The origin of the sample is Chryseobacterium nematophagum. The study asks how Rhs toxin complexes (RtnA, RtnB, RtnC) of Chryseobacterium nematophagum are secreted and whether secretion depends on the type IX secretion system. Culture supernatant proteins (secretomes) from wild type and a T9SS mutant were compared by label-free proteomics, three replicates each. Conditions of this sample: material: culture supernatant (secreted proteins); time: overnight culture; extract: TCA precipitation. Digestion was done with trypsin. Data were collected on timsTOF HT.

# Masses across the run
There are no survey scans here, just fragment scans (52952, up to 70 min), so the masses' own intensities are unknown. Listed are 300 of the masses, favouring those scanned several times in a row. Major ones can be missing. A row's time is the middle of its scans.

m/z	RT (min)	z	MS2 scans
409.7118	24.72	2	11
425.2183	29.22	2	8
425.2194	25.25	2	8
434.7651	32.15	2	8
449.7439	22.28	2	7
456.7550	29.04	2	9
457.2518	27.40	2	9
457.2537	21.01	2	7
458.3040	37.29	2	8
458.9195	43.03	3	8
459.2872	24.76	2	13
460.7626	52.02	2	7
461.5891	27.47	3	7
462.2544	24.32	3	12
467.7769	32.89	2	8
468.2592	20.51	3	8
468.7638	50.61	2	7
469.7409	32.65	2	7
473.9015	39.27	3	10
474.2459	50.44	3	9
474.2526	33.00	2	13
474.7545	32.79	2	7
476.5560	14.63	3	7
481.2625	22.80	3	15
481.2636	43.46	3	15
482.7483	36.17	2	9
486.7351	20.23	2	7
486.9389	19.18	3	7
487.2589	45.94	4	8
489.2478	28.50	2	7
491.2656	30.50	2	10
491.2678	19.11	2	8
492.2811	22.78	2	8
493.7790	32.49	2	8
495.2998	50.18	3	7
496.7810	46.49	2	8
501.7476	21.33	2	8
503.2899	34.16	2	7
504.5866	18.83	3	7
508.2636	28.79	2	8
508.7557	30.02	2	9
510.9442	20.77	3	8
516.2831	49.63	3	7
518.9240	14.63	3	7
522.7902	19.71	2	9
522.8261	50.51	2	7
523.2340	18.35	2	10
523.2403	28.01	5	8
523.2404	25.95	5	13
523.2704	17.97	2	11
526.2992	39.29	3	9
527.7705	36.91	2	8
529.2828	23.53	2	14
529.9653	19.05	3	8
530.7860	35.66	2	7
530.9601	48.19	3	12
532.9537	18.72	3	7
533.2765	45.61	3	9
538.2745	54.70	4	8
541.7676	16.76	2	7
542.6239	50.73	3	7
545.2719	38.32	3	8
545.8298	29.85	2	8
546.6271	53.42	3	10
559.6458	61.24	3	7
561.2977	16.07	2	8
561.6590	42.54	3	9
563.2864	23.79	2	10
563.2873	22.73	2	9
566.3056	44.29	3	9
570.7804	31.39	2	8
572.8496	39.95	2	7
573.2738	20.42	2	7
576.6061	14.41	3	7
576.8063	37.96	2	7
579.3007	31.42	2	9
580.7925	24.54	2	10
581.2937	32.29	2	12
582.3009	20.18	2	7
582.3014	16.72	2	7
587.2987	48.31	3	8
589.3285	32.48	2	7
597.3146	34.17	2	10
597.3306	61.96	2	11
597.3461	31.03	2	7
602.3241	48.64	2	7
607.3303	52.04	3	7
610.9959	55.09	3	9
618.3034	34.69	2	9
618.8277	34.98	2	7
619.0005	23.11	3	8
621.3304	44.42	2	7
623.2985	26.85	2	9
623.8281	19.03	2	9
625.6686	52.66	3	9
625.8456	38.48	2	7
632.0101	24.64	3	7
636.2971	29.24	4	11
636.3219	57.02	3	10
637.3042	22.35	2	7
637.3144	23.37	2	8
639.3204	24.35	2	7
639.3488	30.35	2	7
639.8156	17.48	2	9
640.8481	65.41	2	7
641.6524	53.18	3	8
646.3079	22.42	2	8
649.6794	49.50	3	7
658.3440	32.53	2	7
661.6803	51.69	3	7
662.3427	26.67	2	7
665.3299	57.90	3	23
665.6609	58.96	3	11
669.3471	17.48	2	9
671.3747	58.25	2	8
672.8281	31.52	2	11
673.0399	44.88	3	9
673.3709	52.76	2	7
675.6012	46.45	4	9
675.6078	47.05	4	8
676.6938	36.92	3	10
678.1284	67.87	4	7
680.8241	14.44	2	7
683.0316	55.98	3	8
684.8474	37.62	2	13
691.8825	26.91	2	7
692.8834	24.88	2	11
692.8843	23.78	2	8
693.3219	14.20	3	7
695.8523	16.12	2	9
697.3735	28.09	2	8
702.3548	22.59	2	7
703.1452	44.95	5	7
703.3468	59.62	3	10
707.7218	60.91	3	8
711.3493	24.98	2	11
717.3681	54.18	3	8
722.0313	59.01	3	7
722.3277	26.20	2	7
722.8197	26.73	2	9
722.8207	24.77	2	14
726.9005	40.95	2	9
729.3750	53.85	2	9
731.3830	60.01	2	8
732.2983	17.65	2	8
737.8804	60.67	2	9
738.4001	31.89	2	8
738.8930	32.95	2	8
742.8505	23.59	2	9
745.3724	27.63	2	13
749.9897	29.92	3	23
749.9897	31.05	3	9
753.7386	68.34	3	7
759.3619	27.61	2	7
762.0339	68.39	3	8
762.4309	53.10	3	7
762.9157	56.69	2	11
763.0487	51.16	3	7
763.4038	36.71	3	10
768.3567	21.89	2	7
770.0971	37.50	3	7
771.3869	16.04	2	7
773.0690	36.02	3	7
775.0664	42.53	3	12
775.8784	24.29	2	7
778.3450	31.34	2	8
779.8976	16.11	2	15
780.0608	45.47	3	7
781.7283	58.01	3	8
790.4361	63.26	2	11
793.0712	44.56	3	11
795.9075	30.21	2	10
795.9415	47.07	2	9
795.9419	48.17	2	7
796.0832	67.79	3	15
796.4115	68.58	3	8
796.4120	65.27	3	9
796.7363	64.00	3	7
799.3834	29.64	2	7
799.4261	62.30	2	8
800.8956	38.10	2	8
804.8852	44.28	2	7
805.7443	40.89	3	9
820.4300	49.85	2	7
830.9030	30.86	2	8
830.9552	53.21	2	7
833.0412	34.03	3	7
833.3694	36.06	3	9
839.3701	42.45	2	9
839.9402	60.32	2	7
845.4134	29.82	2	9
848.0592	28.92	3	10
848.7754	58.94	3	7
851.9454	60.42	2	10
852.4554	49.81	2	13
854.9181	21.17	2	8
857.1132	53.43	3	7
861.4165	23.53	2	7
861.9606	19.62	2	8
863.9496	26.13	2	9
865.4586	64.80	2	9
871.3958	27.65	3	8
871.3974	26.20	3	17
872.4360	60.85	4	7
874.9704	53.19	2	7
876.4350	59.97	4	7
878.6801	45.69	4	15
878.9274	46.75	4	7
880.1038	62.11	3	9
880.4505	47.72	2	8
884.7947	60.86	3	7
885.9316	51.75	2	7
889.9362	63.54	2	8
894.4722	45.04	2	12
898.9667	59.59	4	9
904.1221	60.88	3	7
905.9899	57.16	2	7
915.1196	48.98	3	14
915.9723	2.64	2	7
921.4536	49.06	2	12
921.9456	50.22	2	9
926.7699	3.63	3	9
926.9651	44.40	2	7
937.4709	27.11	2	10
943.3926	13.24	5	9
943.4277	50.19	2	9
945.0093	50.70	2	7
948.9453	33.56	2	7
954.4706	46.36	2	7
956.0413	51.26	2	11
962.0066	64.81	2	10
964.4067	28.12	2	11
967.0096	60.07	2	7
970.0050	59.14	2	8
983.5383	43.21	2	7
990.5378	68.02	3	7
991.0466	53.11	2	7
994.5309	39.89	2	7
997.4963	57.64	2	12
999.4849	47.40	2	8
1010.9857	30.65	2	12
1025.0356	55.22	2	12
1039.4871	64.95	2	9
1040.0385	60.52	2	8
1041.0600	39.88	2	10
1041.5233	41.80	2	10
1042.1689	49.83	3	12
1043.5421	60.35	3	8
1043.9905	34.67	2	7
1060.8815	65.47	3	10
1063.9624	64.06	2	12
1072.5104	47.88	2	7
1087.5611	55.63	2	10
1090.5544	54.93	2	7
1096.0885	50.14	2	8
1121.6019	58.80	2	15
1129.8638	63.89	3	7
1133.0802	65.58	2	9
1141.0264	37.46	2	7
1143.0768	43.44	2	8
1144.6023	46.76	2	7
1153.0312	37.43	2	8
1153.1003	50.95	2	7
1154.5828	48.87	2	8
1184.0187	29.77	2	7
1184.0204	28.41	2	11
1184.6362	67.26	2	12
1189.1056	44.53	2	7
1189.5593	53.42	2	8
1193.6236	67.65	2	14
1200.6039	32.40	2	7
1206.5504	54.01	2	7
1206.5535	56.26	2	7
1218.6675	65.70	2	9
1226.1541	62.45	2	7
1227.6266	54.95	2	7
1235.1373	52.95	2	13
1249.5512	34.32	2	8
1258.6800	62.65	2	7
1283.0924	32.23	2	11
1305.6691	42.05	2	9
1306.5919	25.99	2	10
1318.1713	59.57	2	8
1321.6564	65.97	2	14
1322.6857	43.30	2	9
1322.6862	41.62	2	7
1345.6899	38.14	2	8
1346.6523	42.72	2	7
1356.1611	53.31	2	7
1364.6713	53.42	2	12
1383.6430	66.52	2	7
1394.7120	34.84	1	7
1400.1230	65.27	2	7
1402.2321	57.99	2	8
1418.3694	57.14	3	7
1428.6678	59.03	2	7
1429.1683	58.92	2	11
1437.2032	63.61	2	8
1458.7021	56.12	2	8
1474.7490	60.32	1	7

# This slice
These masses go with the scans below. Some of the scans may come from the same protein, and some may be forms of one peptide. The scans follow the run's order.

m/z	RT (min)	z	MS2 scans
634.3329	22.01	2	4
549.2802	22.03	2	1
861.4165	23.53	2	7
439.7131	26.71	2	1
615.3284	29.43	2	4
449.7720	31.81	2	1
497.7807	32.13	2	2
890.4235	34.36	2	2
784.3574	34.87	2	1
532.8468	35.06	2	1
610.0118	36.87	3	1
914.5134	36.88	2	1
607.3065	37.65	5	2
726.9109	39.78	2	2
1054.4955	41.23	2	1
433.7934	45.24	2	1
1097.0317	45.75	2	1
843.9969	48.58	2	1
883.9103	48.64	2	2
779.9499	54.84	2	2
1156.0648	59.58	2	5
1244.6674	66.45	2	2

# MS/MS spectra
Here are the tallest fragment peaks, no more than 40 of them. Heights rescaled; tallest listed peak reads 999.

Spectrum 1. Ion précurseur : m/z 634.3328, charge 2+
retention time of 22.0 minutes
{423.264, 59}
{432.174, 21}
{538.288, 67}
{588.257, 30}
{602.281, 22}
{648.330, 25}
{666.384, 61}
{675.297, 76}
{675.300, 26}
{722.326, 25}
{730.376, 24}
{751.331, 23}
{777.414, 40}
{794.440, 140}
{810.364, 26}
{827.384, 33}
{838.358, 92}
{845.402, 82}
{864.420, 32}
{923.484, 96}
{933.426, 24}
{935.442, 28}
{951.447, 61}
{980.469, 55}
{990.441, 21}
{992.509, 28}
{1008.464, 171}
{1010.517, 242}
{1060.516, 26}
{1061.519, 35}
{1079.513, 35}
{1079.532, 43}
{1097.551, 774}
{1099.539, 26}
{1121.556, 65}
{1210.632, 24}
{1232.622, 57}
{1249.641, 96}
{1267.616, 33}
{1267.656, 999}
ID: GISSEQKDYIK
P(correct): 0.99
Annotated peaks: 423.264 y3, 432.174 int SSEQ, 538.288 y4, 602.281 b6, 666.384 y5, 730.376 b7, 777.414 y6-NH3, 794.440 y6, 827.384 b8-H2O, 845.402 b8, 923.484 y7, 980.469 a9, 992.509 y8-H2O, 1008.464 b9, 1010.517 y8, 1079.532 y9-H2O, 1097.551 y9, 1121.556 b10, 1210.632 y10, 1267.656 parent

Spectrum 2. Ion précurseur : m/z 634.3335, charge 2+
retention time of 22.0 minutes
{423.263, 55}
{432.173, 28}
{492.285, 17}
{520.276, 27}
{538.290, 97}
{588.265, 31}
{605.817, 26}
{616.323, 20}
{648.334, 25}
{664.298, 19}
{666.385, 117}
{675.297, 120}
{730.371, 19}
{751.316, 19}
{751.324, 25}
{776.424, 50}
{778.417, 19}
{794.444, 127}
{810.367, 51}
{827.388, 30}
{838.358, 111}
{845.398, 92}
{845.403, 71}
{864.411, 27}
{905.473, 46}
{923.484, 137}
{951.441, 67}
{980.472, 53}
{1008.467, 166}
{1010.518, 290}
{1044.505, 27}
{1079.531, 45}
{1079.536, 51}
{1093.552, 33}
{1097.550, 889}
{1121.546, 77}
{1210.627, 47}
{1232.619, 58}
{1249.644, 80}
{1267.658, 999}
The same precursor as scan 1 and at about the same time. Recurring here: scan 1's y3, y4, y5, y6, y7, y8, y9 and y10.
ID: GISSEQKDYIK
P(correct): 0.99
Annotated peaks: 423.263 y3, 432.173 int SSEQ, 520.276 y4-H2O, 538.290 y4, 605.817 y10(2+), 666.385 y5, 730.371 b7, 776.424 y6-H2O, 794.444 y6, 827.388 b8-H2O, 845.398 b8, 905.473 y7-H2O, 923.484 y7, 980.472 a9, 1008.467 b9, 1010.518 y8, 1079.536 y9-H2O, 1093.552 a10, 1097.550 y9, 1121.546 b10, 1210.627 y10, 1267.658 parent

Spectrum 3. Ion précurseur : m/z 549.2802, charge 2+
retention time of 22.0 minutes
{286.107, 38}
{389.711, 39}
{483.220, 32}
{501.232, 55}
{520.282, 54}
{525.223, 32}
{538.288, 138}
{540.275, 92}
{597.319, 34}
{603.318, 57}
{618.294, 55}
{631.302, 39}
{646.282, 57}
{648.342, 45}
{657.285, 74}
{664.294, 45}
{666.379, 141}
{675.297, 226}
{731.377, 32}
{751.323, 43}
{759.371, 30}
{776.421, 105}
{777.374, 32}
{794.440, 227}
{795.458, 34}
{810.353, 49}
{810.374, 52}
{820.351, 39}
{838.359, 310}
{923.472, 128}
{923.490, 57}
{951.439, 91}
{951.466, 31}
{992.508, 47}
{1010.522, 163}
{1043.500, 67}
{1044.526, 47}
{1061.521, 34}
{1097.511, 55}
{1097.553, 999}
Against scan 1, the neutral mass is about 170.11 Da lighter. The peaks in common include that scan's y4, y5, y6, y7 and y8. Moved by the same mass: scan 1's b8 to 675.297 (b6 here), b9 to 838.359 (b7 here), b10 to 951.439 (b8 here).
ID: SSEQKDYIK
P(correct): 0.99
Annotated peaks: 286.107 b3-H2O, 501.232 int EQKD, 520.282 y4-H2O, 538.288 y4, 540.275 parent-H2O(2+), 657.285 b6-H2O, 666.379 y5, 675.297 b6, 776.421 y6-H2O, 794.440 y6, 820.351 b7-H2O, 838.359 b7, 923.490 y7, 951.439 b8, 992.508 y8-H2O, 1010.522 y8, 1097.553 parent

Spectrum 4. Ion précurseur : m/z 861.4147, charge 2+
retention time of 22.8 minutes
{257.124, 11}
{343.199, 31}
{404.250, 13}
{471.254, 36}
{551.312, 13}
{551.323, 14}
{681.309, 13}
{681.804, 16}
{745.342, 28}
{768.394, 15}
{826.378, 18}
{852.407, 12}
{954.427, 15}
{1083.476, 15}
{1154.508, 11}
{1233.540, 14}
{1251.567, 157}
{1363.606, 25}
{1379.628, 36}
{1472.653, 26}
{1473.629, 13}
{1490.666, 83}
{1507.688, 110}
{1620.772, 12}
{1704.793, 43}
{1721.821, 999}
ID: unassigned

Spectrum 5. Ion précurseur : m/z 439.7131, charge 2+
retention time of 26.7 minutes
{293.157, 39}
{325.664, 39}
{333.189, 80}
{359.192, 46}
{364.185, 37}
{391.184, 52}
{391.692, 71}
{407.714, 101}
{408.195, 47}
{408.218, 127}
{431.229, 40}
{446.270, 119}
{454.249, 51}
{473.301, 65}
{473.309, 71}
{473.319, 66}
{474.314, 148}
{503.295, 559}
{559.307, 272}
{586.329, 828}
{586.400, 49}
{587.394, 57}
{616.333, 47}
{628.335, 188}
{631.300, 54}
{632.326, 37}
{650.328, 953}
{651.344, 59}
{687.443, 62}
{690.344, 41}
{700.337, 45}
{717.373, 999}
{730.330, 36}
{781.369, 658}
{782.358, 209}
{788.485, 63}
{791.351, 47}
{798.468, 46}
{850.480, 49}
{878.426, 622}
ID: not identified

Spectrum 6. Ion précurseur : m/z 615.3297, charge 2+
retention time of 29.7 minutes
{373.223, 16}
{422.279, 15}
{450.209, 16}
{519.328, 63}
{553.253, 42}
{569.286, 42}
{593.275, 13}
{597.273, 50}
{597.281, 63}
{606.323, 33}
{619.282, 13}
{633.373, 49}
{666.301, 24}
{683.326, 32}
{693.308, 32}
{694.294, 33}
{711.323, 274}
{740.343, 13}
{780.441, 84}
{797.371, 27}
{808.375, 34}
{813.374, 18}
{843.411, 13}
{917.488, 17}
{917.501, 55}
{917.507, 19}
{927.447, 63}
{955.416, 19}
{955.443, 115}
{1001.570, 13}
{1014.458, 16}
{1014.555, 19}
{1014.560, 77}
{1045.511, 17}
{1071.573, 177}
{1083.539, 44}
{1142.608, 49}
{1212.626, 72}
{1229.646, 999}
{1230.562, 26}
ID: no reliable match

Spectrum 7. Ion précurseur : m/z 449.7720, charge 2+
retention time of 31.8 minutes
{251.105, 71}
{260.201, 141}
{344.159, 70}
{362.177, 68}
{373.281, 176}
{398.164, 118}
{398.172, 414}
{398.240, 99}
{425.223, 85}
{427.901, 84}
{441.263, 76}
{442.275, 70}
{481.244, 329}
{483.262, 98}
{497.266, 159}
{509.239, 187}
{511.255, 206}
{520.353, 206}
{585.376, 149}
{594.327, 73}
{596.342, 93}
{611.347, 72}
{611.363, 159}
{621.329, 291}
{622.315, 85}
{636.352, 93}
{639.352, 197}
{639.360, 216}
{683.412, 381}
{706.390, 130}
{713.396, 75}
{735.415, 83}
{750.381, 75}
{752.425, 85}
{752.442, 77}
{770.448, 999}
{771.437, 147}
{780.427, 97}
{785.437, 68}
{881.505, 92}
ID: KSYFILK
P(correct): 0.98
Annotated peaks: 251.105 int SY, 260.201 y2, 362.177 b3-NH3, 373.281 y3, 398.172 int SYF, 441.263 parent-NH3(2+), 509.239 b4-NH3, 511.255 int SYFI, 520.353 y4, 621.329 b5-H2O, 622.315 b5-NH3, 639.352 b5, 683.412 y5, 735.415 b6-NH3, 752.442 b6, 770.448 y6

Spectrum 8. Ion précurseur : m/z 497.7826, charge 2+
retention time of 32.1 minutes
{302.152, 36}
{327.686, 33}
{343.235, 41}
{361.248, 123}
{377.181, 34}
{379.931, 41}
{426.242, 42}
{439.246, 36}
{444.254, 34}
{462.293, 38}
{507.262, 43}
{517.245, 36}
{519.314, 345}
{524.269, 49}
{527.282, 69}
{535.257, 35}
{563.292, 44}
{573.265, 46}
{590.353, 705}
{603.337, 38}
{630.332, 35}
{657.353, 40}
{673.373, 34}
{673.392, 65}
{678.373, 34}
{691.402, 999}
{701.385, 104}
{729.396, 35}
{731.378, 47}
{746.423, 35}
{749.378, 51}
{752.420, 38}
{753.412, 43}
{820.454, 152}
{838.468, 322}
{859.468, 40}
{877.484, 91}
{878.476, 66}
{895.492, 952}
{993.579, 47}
ID: VGFTAGTLTK
P(correct): 0.99
Annotated peaks: 343.235 y3-H2O, 361.248 y3, 377.181 int GFTA, 439.246 y9-H2O(2+), 462.293 y4, 519.314 y5, 590.353 y6, 673.392 y7-H2O, 691.402 y7, 729.396 b8-H2O, 820.454 y8-H2O, 838.468 y8, 877.484 y9-H2O, 878.476 y9-NH3, 895.492 y9

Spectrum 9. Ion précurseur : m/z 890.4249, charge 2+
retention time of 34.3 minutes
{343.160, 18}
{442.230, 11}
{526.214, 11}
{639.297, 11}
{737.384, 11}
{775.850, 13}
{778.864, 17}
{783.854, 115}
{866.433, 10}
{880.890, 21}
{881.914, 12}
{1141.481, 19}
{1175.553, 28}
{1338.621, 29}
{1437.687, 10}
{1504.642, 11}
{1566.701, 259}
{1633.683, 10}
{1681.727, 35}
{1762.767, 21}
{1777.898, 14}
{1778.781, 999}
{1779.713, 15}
ID: VNEVYSANENDLIDGK
P(correct): 0.90
Annotated peaks: 343.160 b3, 442.230 b4, 783.854 y14(2+), 881.914 parent-NH3(2+), 1175.553 y11, 1338.621 y12, 1437.687 y13, 1566.701 y14

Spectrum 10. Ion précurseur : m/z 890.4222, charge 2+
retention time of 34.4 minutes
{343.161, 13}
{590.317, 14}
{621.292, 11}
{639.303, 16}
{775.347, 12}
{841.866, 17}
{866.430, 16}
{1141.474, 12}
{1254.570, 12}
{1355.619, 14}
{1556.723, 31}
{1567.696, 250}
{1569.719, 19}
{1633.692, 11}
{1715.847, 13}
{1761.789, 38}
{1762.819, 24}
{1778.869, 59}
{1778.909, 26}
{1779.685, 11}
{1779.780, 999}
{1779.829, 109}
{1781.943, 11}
ID: VNEVYSANENDLIDGK
P(correct): 0.60
Annotated peaks: 343.161 b3, 775.347 y14-NH3(2+), 1779.829 parent

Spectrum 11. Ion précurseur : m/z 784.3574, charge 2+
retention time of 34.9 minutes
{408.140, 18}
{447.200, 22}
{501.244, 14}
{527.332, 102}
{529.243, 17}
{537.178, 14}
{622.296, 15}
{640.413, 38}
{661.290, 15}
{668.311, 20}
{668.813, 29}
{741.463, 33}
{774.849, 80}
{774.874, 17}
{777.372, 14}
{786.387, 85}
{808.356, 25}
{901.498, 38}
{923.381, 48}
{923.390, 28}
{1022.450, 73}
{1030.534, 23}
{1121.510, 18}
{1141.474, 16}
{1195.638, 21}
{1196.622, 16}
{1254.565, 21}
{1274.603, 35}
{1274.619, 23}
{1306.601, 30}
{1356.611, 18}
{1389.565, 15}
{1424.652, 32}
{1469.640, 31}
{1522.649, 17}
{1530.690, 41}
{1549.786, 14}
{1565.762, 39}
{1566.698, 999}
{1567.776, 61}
ID: FNGQVVDFEDNQR
P(correct): 0.90
Annotated peaks: 447.200 b4, 529.243 b5-NH3, 661.290 y5, 808.356 y6, 923.381 y7, 1022.450 y8, 1121.510 y9, 1306.601 y11

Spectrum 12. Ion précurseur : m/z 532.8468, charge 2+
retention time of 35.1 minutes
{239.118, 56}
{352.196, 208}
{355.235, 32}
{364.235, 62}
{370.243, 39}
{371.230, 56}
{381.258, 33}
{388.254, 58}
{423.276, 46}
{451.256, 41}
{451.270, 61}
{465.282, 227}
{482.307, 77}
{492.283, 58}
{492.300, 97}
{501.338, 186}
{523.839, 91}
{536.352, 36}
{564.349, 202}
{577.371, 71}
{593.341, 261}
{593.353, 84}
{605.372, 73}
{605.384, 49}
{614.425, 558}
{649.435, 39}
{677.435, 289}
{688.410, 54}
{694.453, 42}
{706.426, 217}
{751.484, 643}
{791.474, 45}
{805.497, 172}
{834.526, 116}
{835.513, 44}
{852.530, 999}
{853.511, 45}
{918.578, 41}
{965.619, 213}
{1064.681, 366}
ID: VITHLLQIK
P(correct): 0.99
Annotated peaks: 352.196 int ITH, 355.235 int LLQ, 364.235 int HLL, 370.243 y3-H2O, 371.230 y3-NH3, 388.254 y3, 451.270 b4, 465.282 int ITHL, 501.338 y4, 523.839 parent-H2O(2+), 536.352 a5, 564.349 b5, 614.425 y5, 677.435 b6, 751.484 y6, 805.497 b7, 834.526 y7-H2O, 835.513 y7-NH3, 852.530 y7, 918.578 b8, 965.619 y8, 1064.681 parent

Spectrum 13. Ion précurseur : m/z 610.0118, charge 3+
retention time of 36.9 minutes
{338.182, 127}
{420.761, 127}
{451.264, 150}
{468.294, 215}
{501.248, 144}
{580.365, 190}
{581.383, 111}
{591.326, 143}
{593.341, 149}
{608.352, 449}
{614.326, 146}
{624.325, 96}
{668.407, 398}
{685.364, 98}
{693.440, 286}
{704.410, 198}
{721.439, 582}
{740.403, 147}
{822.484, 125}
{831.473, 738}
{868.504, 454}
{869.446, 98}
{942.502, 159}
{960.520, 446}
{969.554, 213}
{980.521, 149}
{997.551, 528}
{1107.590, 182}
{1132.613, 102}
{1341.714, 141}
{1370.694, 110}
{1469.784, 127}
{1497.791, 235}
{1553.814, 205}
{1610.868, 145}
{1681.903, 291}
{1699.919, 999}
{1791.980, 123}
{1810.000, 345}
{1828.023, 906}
ID: KPRPEIFEYSLHLAK
P(correct): 0.99
Annotated peaks: 338.182 int SLH, 451.264 y4-NH3, 468.294 y4, 501.248 int YSLH, 581.383 y5, 591.326 b5-NH3, 593.341 int PRPEI, 608.352 b5, 624.325 b10(2+), 668.407 y6, 693.440 a6, 704.410 b6-NH3, 721.439 b6, 740.403 b12-H2O(2+), 831.473 y7, 868.504 b7, 942.502 y8-H2O, 960.520 y8, 969.554 a8, 980.521 b8-NH3, 997.551 b8, 1107.590 y9, 1469.784 a12, 1497.791 b12, 1610.868 b13, 1681.903 b14, 1699.919 y14, 1828.023 parent

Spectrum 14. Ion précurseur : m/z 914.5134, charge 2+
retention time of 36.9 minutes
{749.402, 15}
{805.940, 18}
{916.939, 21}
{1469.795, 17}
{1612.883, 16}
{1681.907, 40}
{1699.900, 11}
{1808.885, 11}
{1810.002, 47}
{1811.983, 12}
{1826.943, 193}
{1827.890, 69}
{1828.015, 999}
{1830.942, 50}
ID: KPRPEIFEYSLHLAK
P(correct): 0.90
Annotated peaks: 749.402 b12(2+), 805.940 b13(2+), 1681.907 b14, 1699.900 y14, 1828.015 parent

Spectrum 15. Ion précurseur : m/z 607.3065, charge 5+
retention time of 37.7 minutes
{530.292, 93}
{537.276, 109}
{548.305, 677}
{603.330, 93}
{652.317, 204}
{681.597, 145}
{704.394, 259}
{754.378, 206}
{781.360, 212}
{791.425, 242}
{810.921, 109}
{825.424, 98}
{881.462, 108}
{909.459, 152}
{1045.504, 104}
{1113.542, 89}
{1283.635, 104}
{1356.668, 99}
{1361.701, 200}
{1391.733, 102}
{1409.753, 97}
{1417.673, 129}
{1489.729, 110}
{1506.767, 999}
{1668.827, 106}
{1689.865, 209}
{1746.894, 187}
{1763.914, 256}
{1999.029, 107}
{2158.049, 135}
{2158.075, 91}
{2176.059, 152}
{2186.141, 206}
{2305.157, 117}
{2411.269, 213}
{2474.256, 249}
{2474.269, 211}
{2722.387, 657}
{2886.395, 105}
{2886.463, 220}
ID: FYTFLGKEEIHHLIEEHKENPHER
P(correct): 0.90
Annotated peaks: 652.317 y5, 781.360 y6, 825.424 y20(3+), 909.459 y7, 1356.668 b22-NH3(2+), 1361.701 y22(2+), 1417.673 y11, 2158.049 y17-H2O, 2176.059 y17, 2474.256 y20, 2722.387 y22

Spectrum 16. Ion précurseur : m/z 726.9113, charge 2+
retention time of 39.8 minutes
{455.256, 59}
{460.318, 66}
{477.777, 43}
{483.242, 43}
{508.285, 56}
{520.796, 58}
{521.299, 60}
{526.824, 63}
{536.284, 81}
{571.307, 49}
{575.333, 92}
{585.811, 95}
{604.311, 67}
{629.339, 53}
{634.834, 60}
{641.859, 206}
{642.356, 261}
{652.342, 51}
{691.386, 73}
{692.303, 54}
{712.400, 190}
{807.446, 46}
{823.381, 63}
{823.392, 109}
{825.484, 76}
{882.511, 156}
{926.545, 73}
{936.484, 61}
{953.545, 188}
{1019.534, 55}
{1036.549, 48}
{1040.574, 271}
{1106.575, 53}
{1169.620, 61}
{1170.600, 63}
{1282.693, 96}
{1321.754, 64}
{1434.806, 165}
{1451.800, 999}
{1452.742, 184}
ID: AVLESAGIHDILSK
P(correct): 0.99
Annotated peaks: 460.318 y4, 520.796 y10(2+), 521.299 y10(2+) M+1, 571.307 b6, 575.333 y5, 641.859 y12(2+), 642.356 y12(2+) M+1, 691.386 y13(2+), 712.400 y6, 825.484 y7, 882.511 y8, 953.545 y9, 1040.574 y10, 1106.575 b11, 1169.620 y11, 1282.693 y12

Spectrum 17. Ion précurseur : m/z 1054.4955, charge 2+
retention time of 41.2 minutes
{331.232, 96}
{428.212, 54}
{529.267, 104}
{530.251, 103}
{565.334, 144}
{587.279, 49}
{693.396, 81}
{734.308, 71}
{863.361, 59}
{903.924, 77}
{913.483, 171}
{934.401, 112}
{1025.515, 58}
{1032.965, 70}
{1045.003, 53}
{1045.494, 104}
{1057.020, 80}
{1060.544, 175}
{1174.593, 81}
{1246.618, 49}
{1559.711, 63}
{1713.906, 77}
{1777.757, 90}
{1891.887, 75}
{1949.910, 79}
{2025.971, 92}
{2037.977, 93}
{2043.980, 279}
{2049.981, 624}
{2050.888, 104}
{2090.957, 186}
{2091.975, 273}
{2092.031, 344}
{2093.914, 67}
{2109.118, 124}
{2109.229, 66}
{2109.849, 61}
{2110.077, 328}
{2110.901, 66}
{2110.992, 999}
ID: GTGSNLGM[Oxidation]EANFGYQYALAK
P(correct): 0.99
Annotated peaks: 331.232 y3, 530.251 b6, 565.334 y5, 587.279 b7, 693.396 y6, 734.308 b8, 863.361 b9, 913.483 y8, 934.401 b10, 1045.494 parent-H2O(2+), 1060.544 y9, 1174.593 y10, 1777.757 b17, 1949.910 y18

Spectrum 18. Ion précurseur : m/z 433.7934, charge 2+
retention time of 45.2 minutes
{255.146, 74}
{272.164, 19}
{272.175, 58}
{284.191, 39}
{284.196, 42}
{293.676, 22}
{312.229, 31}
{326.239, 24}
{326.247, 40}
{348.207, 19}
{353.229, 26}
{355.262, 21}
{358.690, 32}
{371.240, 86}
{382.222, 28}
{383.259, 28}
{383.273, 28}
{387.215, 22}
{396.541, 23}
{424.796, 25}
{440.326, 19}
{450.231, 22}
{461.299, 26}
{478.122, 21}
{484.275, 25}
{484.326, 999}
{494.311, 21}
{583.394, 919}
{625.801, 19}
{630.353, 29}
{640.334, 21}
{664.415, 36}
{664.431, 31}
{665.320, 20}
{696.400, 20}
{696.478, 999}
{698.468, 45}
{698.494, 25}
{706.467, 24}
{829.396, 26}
ID: GILVLVPR
P(correct): 0.99
Annotated peaks: 255.146 y2-NH3, 272.175 y2, 284.196 b3, 312.229 int VLV, 326.247 int ILV, 353.229 y3-H2O, 371.240 y3, 383.259 b4, 424.796 parent-H2O(2+), 484.326 y4, 583.394 y5, 696.478 y6

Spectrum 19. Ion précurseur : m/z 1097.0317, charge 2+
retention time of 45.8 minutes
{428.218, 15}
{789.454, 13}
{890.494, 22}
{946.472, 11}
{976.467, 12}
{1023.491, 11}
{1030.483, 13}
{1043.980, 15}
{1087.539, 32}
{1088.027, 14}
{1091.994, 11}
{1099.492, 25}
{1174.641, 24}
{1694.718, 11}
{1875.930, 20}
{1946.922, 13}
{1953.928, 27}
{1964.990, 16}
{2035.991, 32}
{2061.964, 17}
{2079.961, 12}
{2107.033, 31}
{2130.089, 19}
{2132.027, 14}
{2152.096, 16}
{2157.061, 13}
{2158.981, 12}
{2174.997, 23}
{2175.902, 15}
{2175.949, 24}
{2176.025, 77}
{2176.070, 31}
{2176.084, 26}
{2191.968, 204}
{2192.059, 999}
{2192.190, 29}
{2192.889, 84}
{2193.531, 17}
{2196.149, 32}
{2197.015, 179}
ID: LQM[Oxidation]GGSDQWGNITTGTELIR
P(correct): 0.90
Annotated peaks: 789.454 y7, 890.494 y8, 976.467 y18(2+), 1088.027 parent-H2O(2+), 1174.641 y11, 2061.964 y19-H2O, 2079.961 y19

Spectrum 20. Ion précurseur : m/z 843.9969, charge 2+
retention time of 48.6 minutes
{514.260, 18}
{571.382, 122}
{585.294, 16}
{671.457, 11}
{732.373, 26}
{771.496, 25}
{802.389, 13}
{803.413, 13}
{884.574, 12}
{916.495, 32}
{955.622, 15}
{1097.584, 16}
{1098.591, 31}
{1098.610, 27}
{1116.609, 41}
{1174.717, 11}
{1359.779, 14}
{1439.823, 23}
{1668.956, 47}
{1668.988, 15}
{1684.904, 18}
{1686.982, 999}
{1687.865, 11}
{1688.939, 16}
ID: KAQGEAFALTVPLITK
P(correct): 0.99
Annotated peaks: 514.260 b5, 571.382 y5, 585.294 b6, 732.373 b7, 771.496 y7, 803.413 b8, 884.574 y8, 916.495 b9, 955.622 y9, 1098.591 b11-H2O, 1116.609 b11, 1359.779 y13, 1439.823 b14, 1686.982 parent

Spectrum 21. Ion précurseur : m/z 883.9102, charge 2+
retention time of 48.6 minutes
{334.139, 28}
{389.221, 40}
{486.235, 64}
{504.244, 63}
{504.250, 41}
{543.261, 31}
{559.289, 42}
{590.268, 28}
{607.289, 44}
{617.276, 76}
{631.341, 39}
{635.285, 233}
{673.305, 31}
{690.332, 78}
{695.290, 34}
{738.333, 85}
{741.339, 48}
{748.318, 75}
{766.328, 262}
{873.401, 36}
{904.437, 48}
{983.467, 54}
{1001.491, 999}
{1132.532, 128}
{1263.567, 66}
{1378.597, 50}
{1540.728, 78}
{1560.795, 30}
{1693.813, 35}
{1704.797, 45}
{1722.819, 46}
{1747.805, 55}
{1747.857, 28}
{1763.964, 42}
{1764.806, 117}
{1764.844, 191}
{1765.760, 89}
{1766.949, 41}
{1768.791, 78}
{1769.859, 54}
ID: GLFADMMPGTDEQLNK
P(correct): 0.90
Annotated peaks: 334.139 int FAD, 389.221 b4, 486.235 b5-H2O, 504.244 b5, 607.289 a6, 617.276 b6-H2O, 631.341 y5, 635.285 b6, 738.333 a7, 748.318 b7-H2O, 766.328 b7, 904.437 y8, 1001.491 y9, 1132.532 y10, 1263.567 y11, 1378.597 y12

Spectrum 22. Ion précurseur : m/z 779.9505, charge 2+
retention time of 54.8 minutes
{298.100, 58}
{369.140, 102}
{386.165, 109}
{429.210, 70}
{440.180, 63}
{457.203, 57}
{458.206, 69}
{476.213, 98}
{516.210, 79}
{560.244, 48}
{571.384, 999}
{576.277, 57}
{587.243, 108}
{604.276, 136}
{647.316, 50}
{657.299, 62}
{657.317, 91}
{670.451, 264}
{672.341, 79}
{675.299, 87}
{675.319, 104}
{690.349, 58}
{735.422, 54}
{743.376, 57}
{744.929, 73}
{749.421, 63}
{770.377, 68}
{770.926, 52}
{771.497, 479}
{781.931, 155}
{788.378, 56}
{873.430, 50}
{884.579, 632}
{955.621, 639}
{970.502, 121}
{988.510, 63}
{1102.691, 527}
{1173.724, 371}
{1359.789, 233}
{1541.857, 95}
Compared with scan 20, the neutral mass is about 128.09 Da lighter. The peaks in common include that scan's y5, y7, y8, y9 and y13. Moved by the same mass: that scan's b5 to 386.165 (b4 here), b6 to 457.203 (b5 here), b7 to 604.276 (b6 here), b8 to 675.319 (b7 here), b11 to 988.510 (b10 here).
ID: AQGEAFALTVPLITK
P(correct): 0.99
Annotated peaks: 369.140 b4-NH3, 386.165 b4, 429.210 a5, 440.180 b5-NH3, 457.203 b5, 571.384 y5, 576.277 a6, 587.243 b6-NH3, 604.276 b6, 647.316 a7, 657.299 b7-H2O, 670.451 y6, 675.319 b7, 735.422 y14-H2O(2+), 770.377 b8-H2O, 771.497 y7, 884.579 y8, 955.621 y9, 970.502 b10-H2O, 988.510 b10, 1102.691 y10, 1173.724 y11, 1359.789 y13

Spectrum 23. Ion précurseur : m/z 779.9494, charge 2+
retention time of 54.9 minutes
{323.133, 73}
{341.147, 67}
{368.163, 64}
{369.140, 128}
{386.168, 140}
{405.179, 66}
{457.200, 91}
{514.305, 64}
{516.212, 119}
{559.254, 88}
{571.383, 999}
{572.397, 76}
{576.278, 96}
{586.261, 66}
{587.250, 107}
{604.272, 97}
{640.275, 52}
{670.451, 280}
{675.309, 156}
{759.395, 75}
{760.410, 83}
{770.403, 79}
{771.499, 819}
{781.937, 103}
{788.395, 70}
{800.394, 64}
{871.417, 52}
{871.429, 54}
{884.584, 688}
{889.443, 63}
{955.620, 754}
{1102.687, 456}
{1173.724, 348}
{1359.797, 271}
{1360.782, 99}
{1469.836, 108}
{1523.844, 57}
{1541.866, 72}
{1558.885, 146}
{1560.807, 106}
Same precursor as scan 22 and at about the same time. Shared peaks include that scan's y5, y6, y7, y8, y9, y10, y11 and y13.
ID: AQGEAFALTVPLITK
P(correct): 0.99
Annotated peaks: 369.140 b4-NH3, 386.168 b4, 405.179 int GEAF, 457.200 b5, 571.383 y5, 576.278 a6, 586.261 b6-H2O, 587.250 b6-NH3, 604.272 b6, 670.451 y6, 675.309 b7, 771.499 y7, 788.395 b8, 871.429 b9-H2O, 884.584 y8, 889.443 b9, 955.620 y9, 1102.687 y10, 1173.724 y11, 1359.797 y13, 1469.836 y14-H2O, 1558.885 parent

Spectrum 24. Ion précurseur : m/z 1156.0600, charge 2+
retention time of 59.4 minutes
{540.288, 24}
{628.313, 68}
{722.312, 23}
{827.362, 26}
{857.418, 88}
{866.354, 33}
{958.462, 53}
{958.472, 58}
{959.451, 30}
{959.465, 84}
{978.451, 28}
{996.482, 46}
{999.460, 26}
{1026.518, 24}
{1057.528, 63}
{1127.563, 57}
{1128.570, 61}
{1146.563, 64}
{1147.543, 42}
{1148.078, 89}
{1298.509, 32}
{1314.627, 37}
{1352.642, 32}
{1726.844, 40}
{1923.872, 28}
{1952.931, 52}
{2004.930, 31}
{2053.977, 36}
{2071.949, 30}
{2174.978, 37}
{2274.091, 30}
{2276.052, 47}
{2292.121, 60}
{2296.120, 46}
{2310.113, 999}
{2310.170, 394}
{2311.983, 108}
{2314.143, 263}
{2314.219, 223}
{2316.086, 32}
ID: none found
Several fragments fit a peptide of similar m/z: GSIFYNNSLWAVTGATGGGYFK [z=2] - 628.313 y6, 857.418 y9, 958.462 y10, 996.482 b9, 1057.528 y11, 1128.570 y12

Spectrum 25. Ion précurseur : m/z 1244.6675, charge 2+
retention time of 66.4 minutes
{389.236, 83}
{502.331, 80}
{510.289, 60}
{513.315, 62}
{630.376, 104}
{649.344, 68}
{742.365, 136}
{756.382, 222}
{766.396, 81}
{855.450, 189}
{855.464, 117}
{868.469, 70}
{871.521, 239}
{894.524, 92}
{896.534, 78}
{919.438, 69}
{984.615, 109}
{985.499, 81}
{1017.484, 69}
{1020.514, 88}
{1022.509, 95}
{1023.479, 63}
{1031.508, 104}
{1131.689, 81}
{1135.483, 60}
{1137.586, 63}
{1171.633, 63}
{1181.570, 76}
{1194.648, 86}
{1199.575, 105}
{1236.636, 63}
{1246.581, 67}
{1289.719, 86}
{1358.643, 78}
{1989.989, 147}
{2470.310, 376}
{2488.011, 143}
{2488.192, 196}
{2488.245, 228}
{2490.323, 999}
ID: LAVIDEDVEGGTSAFILQQILEK
P(correct): 0.90
Annotated peaks: 389.236 y3, 502.331 y4, 630.376 y5, 756.382 b7, 855.450 b8, 871.521 y7, 984.615 y8, 1131.689 y9, 1181.570 b12-H2O, 1199.575 b12

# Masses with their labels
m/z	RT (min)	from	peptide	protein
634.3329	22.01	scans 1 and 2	GISSEQKDYIK	Uncharacterized protein (A0A3M7TJF5)
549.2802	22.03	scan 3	SSEQKDYIK	Uncharacterized protein (A0A3M7TJF5)
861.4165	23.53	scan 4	unlabelled	-
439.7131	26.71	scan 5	unlabelled	-
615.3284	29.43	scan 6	unlabelled	-
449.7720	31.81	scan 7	KSYFILK	tyrS
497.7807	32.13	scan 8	VGFTAGTLTK	Uncharacterized protein (A0A3M7TJF5)
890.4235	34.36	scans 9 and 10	VNEVYSANENDLIDGK	tyrS
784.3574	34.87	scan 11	FNGQVVDFEDNQR	Uncharacterized protein (A0A3M7TJF5)
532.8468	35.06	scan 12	VITHLLQIK	Noncanonical pyrimidine nucleotidase, YjjG family (A0A3M7LG59)
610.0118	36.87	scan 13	KPRPEIFEYSLHLAK	Noncanonical pyrimidine nucleotidase, YjjG family (A0A3M7LG59)
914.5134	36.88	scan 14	KPRPEIFEYSLHLAK	Noncanonical pyrimidine nucleotidase, YjjG family (A0A3M7LG59)
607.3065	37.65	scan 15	FYTFLGKEEIHHLIEEHKENPHER	tyrS
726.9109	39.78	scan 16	AVLESAGIHDILSK	rpsE
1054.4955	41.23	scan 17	GTGSNLGM[Oxidation]EANFGYQYALAK	Uncharacterized protein (A0A3M7TJF5)
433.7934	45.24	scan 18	GILVLVPR	Transketolase (A0A3M7LA41)
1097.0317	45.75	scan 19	LQM[Oxidation]GGSDQWGNITTGTELIR	tyrS
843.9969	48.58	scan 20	KAQGEAFALTVPLITK	tyrS
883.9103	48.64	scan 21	GLFADMMPGTDEQLNK	tyrS
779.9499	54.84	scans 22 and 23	AQGEAFALTVPLITK	tyrS
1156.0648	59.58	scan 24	unlabelled	-
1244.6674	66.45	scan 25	LAVIDEDVEGGTSAFILQQILEK	Transketolase (A0A3M7LA41)

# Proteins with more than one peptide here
- Scans 1, 2, 3, 8, 11 and 17: 5 peptides of Uncharacterized protein (D1631_16505, A0A3M7TJF5). These scans cover residues 41-51, 148-167, 175-184 and 187-199 of its 215 residues.
- Scans 7, 9, 15, 19, 20, 21, 22 and 23: 7 peptides of Tyrosine--tRNA ligase (tyrS, A0A3M7L9R5). These scans cover residues 12-27, 193-212, 214-229, 274-297, 399-414 and 423-429 of its 431 residues. Scan 10 may belong here too.
- Scans 12, 13 and 14: 2 peptides of Noncanonical pyrimidine nucleotidase, YjjG family (D1632_00875, A0A3M7LG59). These scans cover residues 162-176 and 220-228 of its 231 residues.
- Scans 18 and 25: 2 peptides of Transketolase (D1632_08460, A0A3M7LA41). These scans cover residues 613-620 and 730-752 of its 810 residues.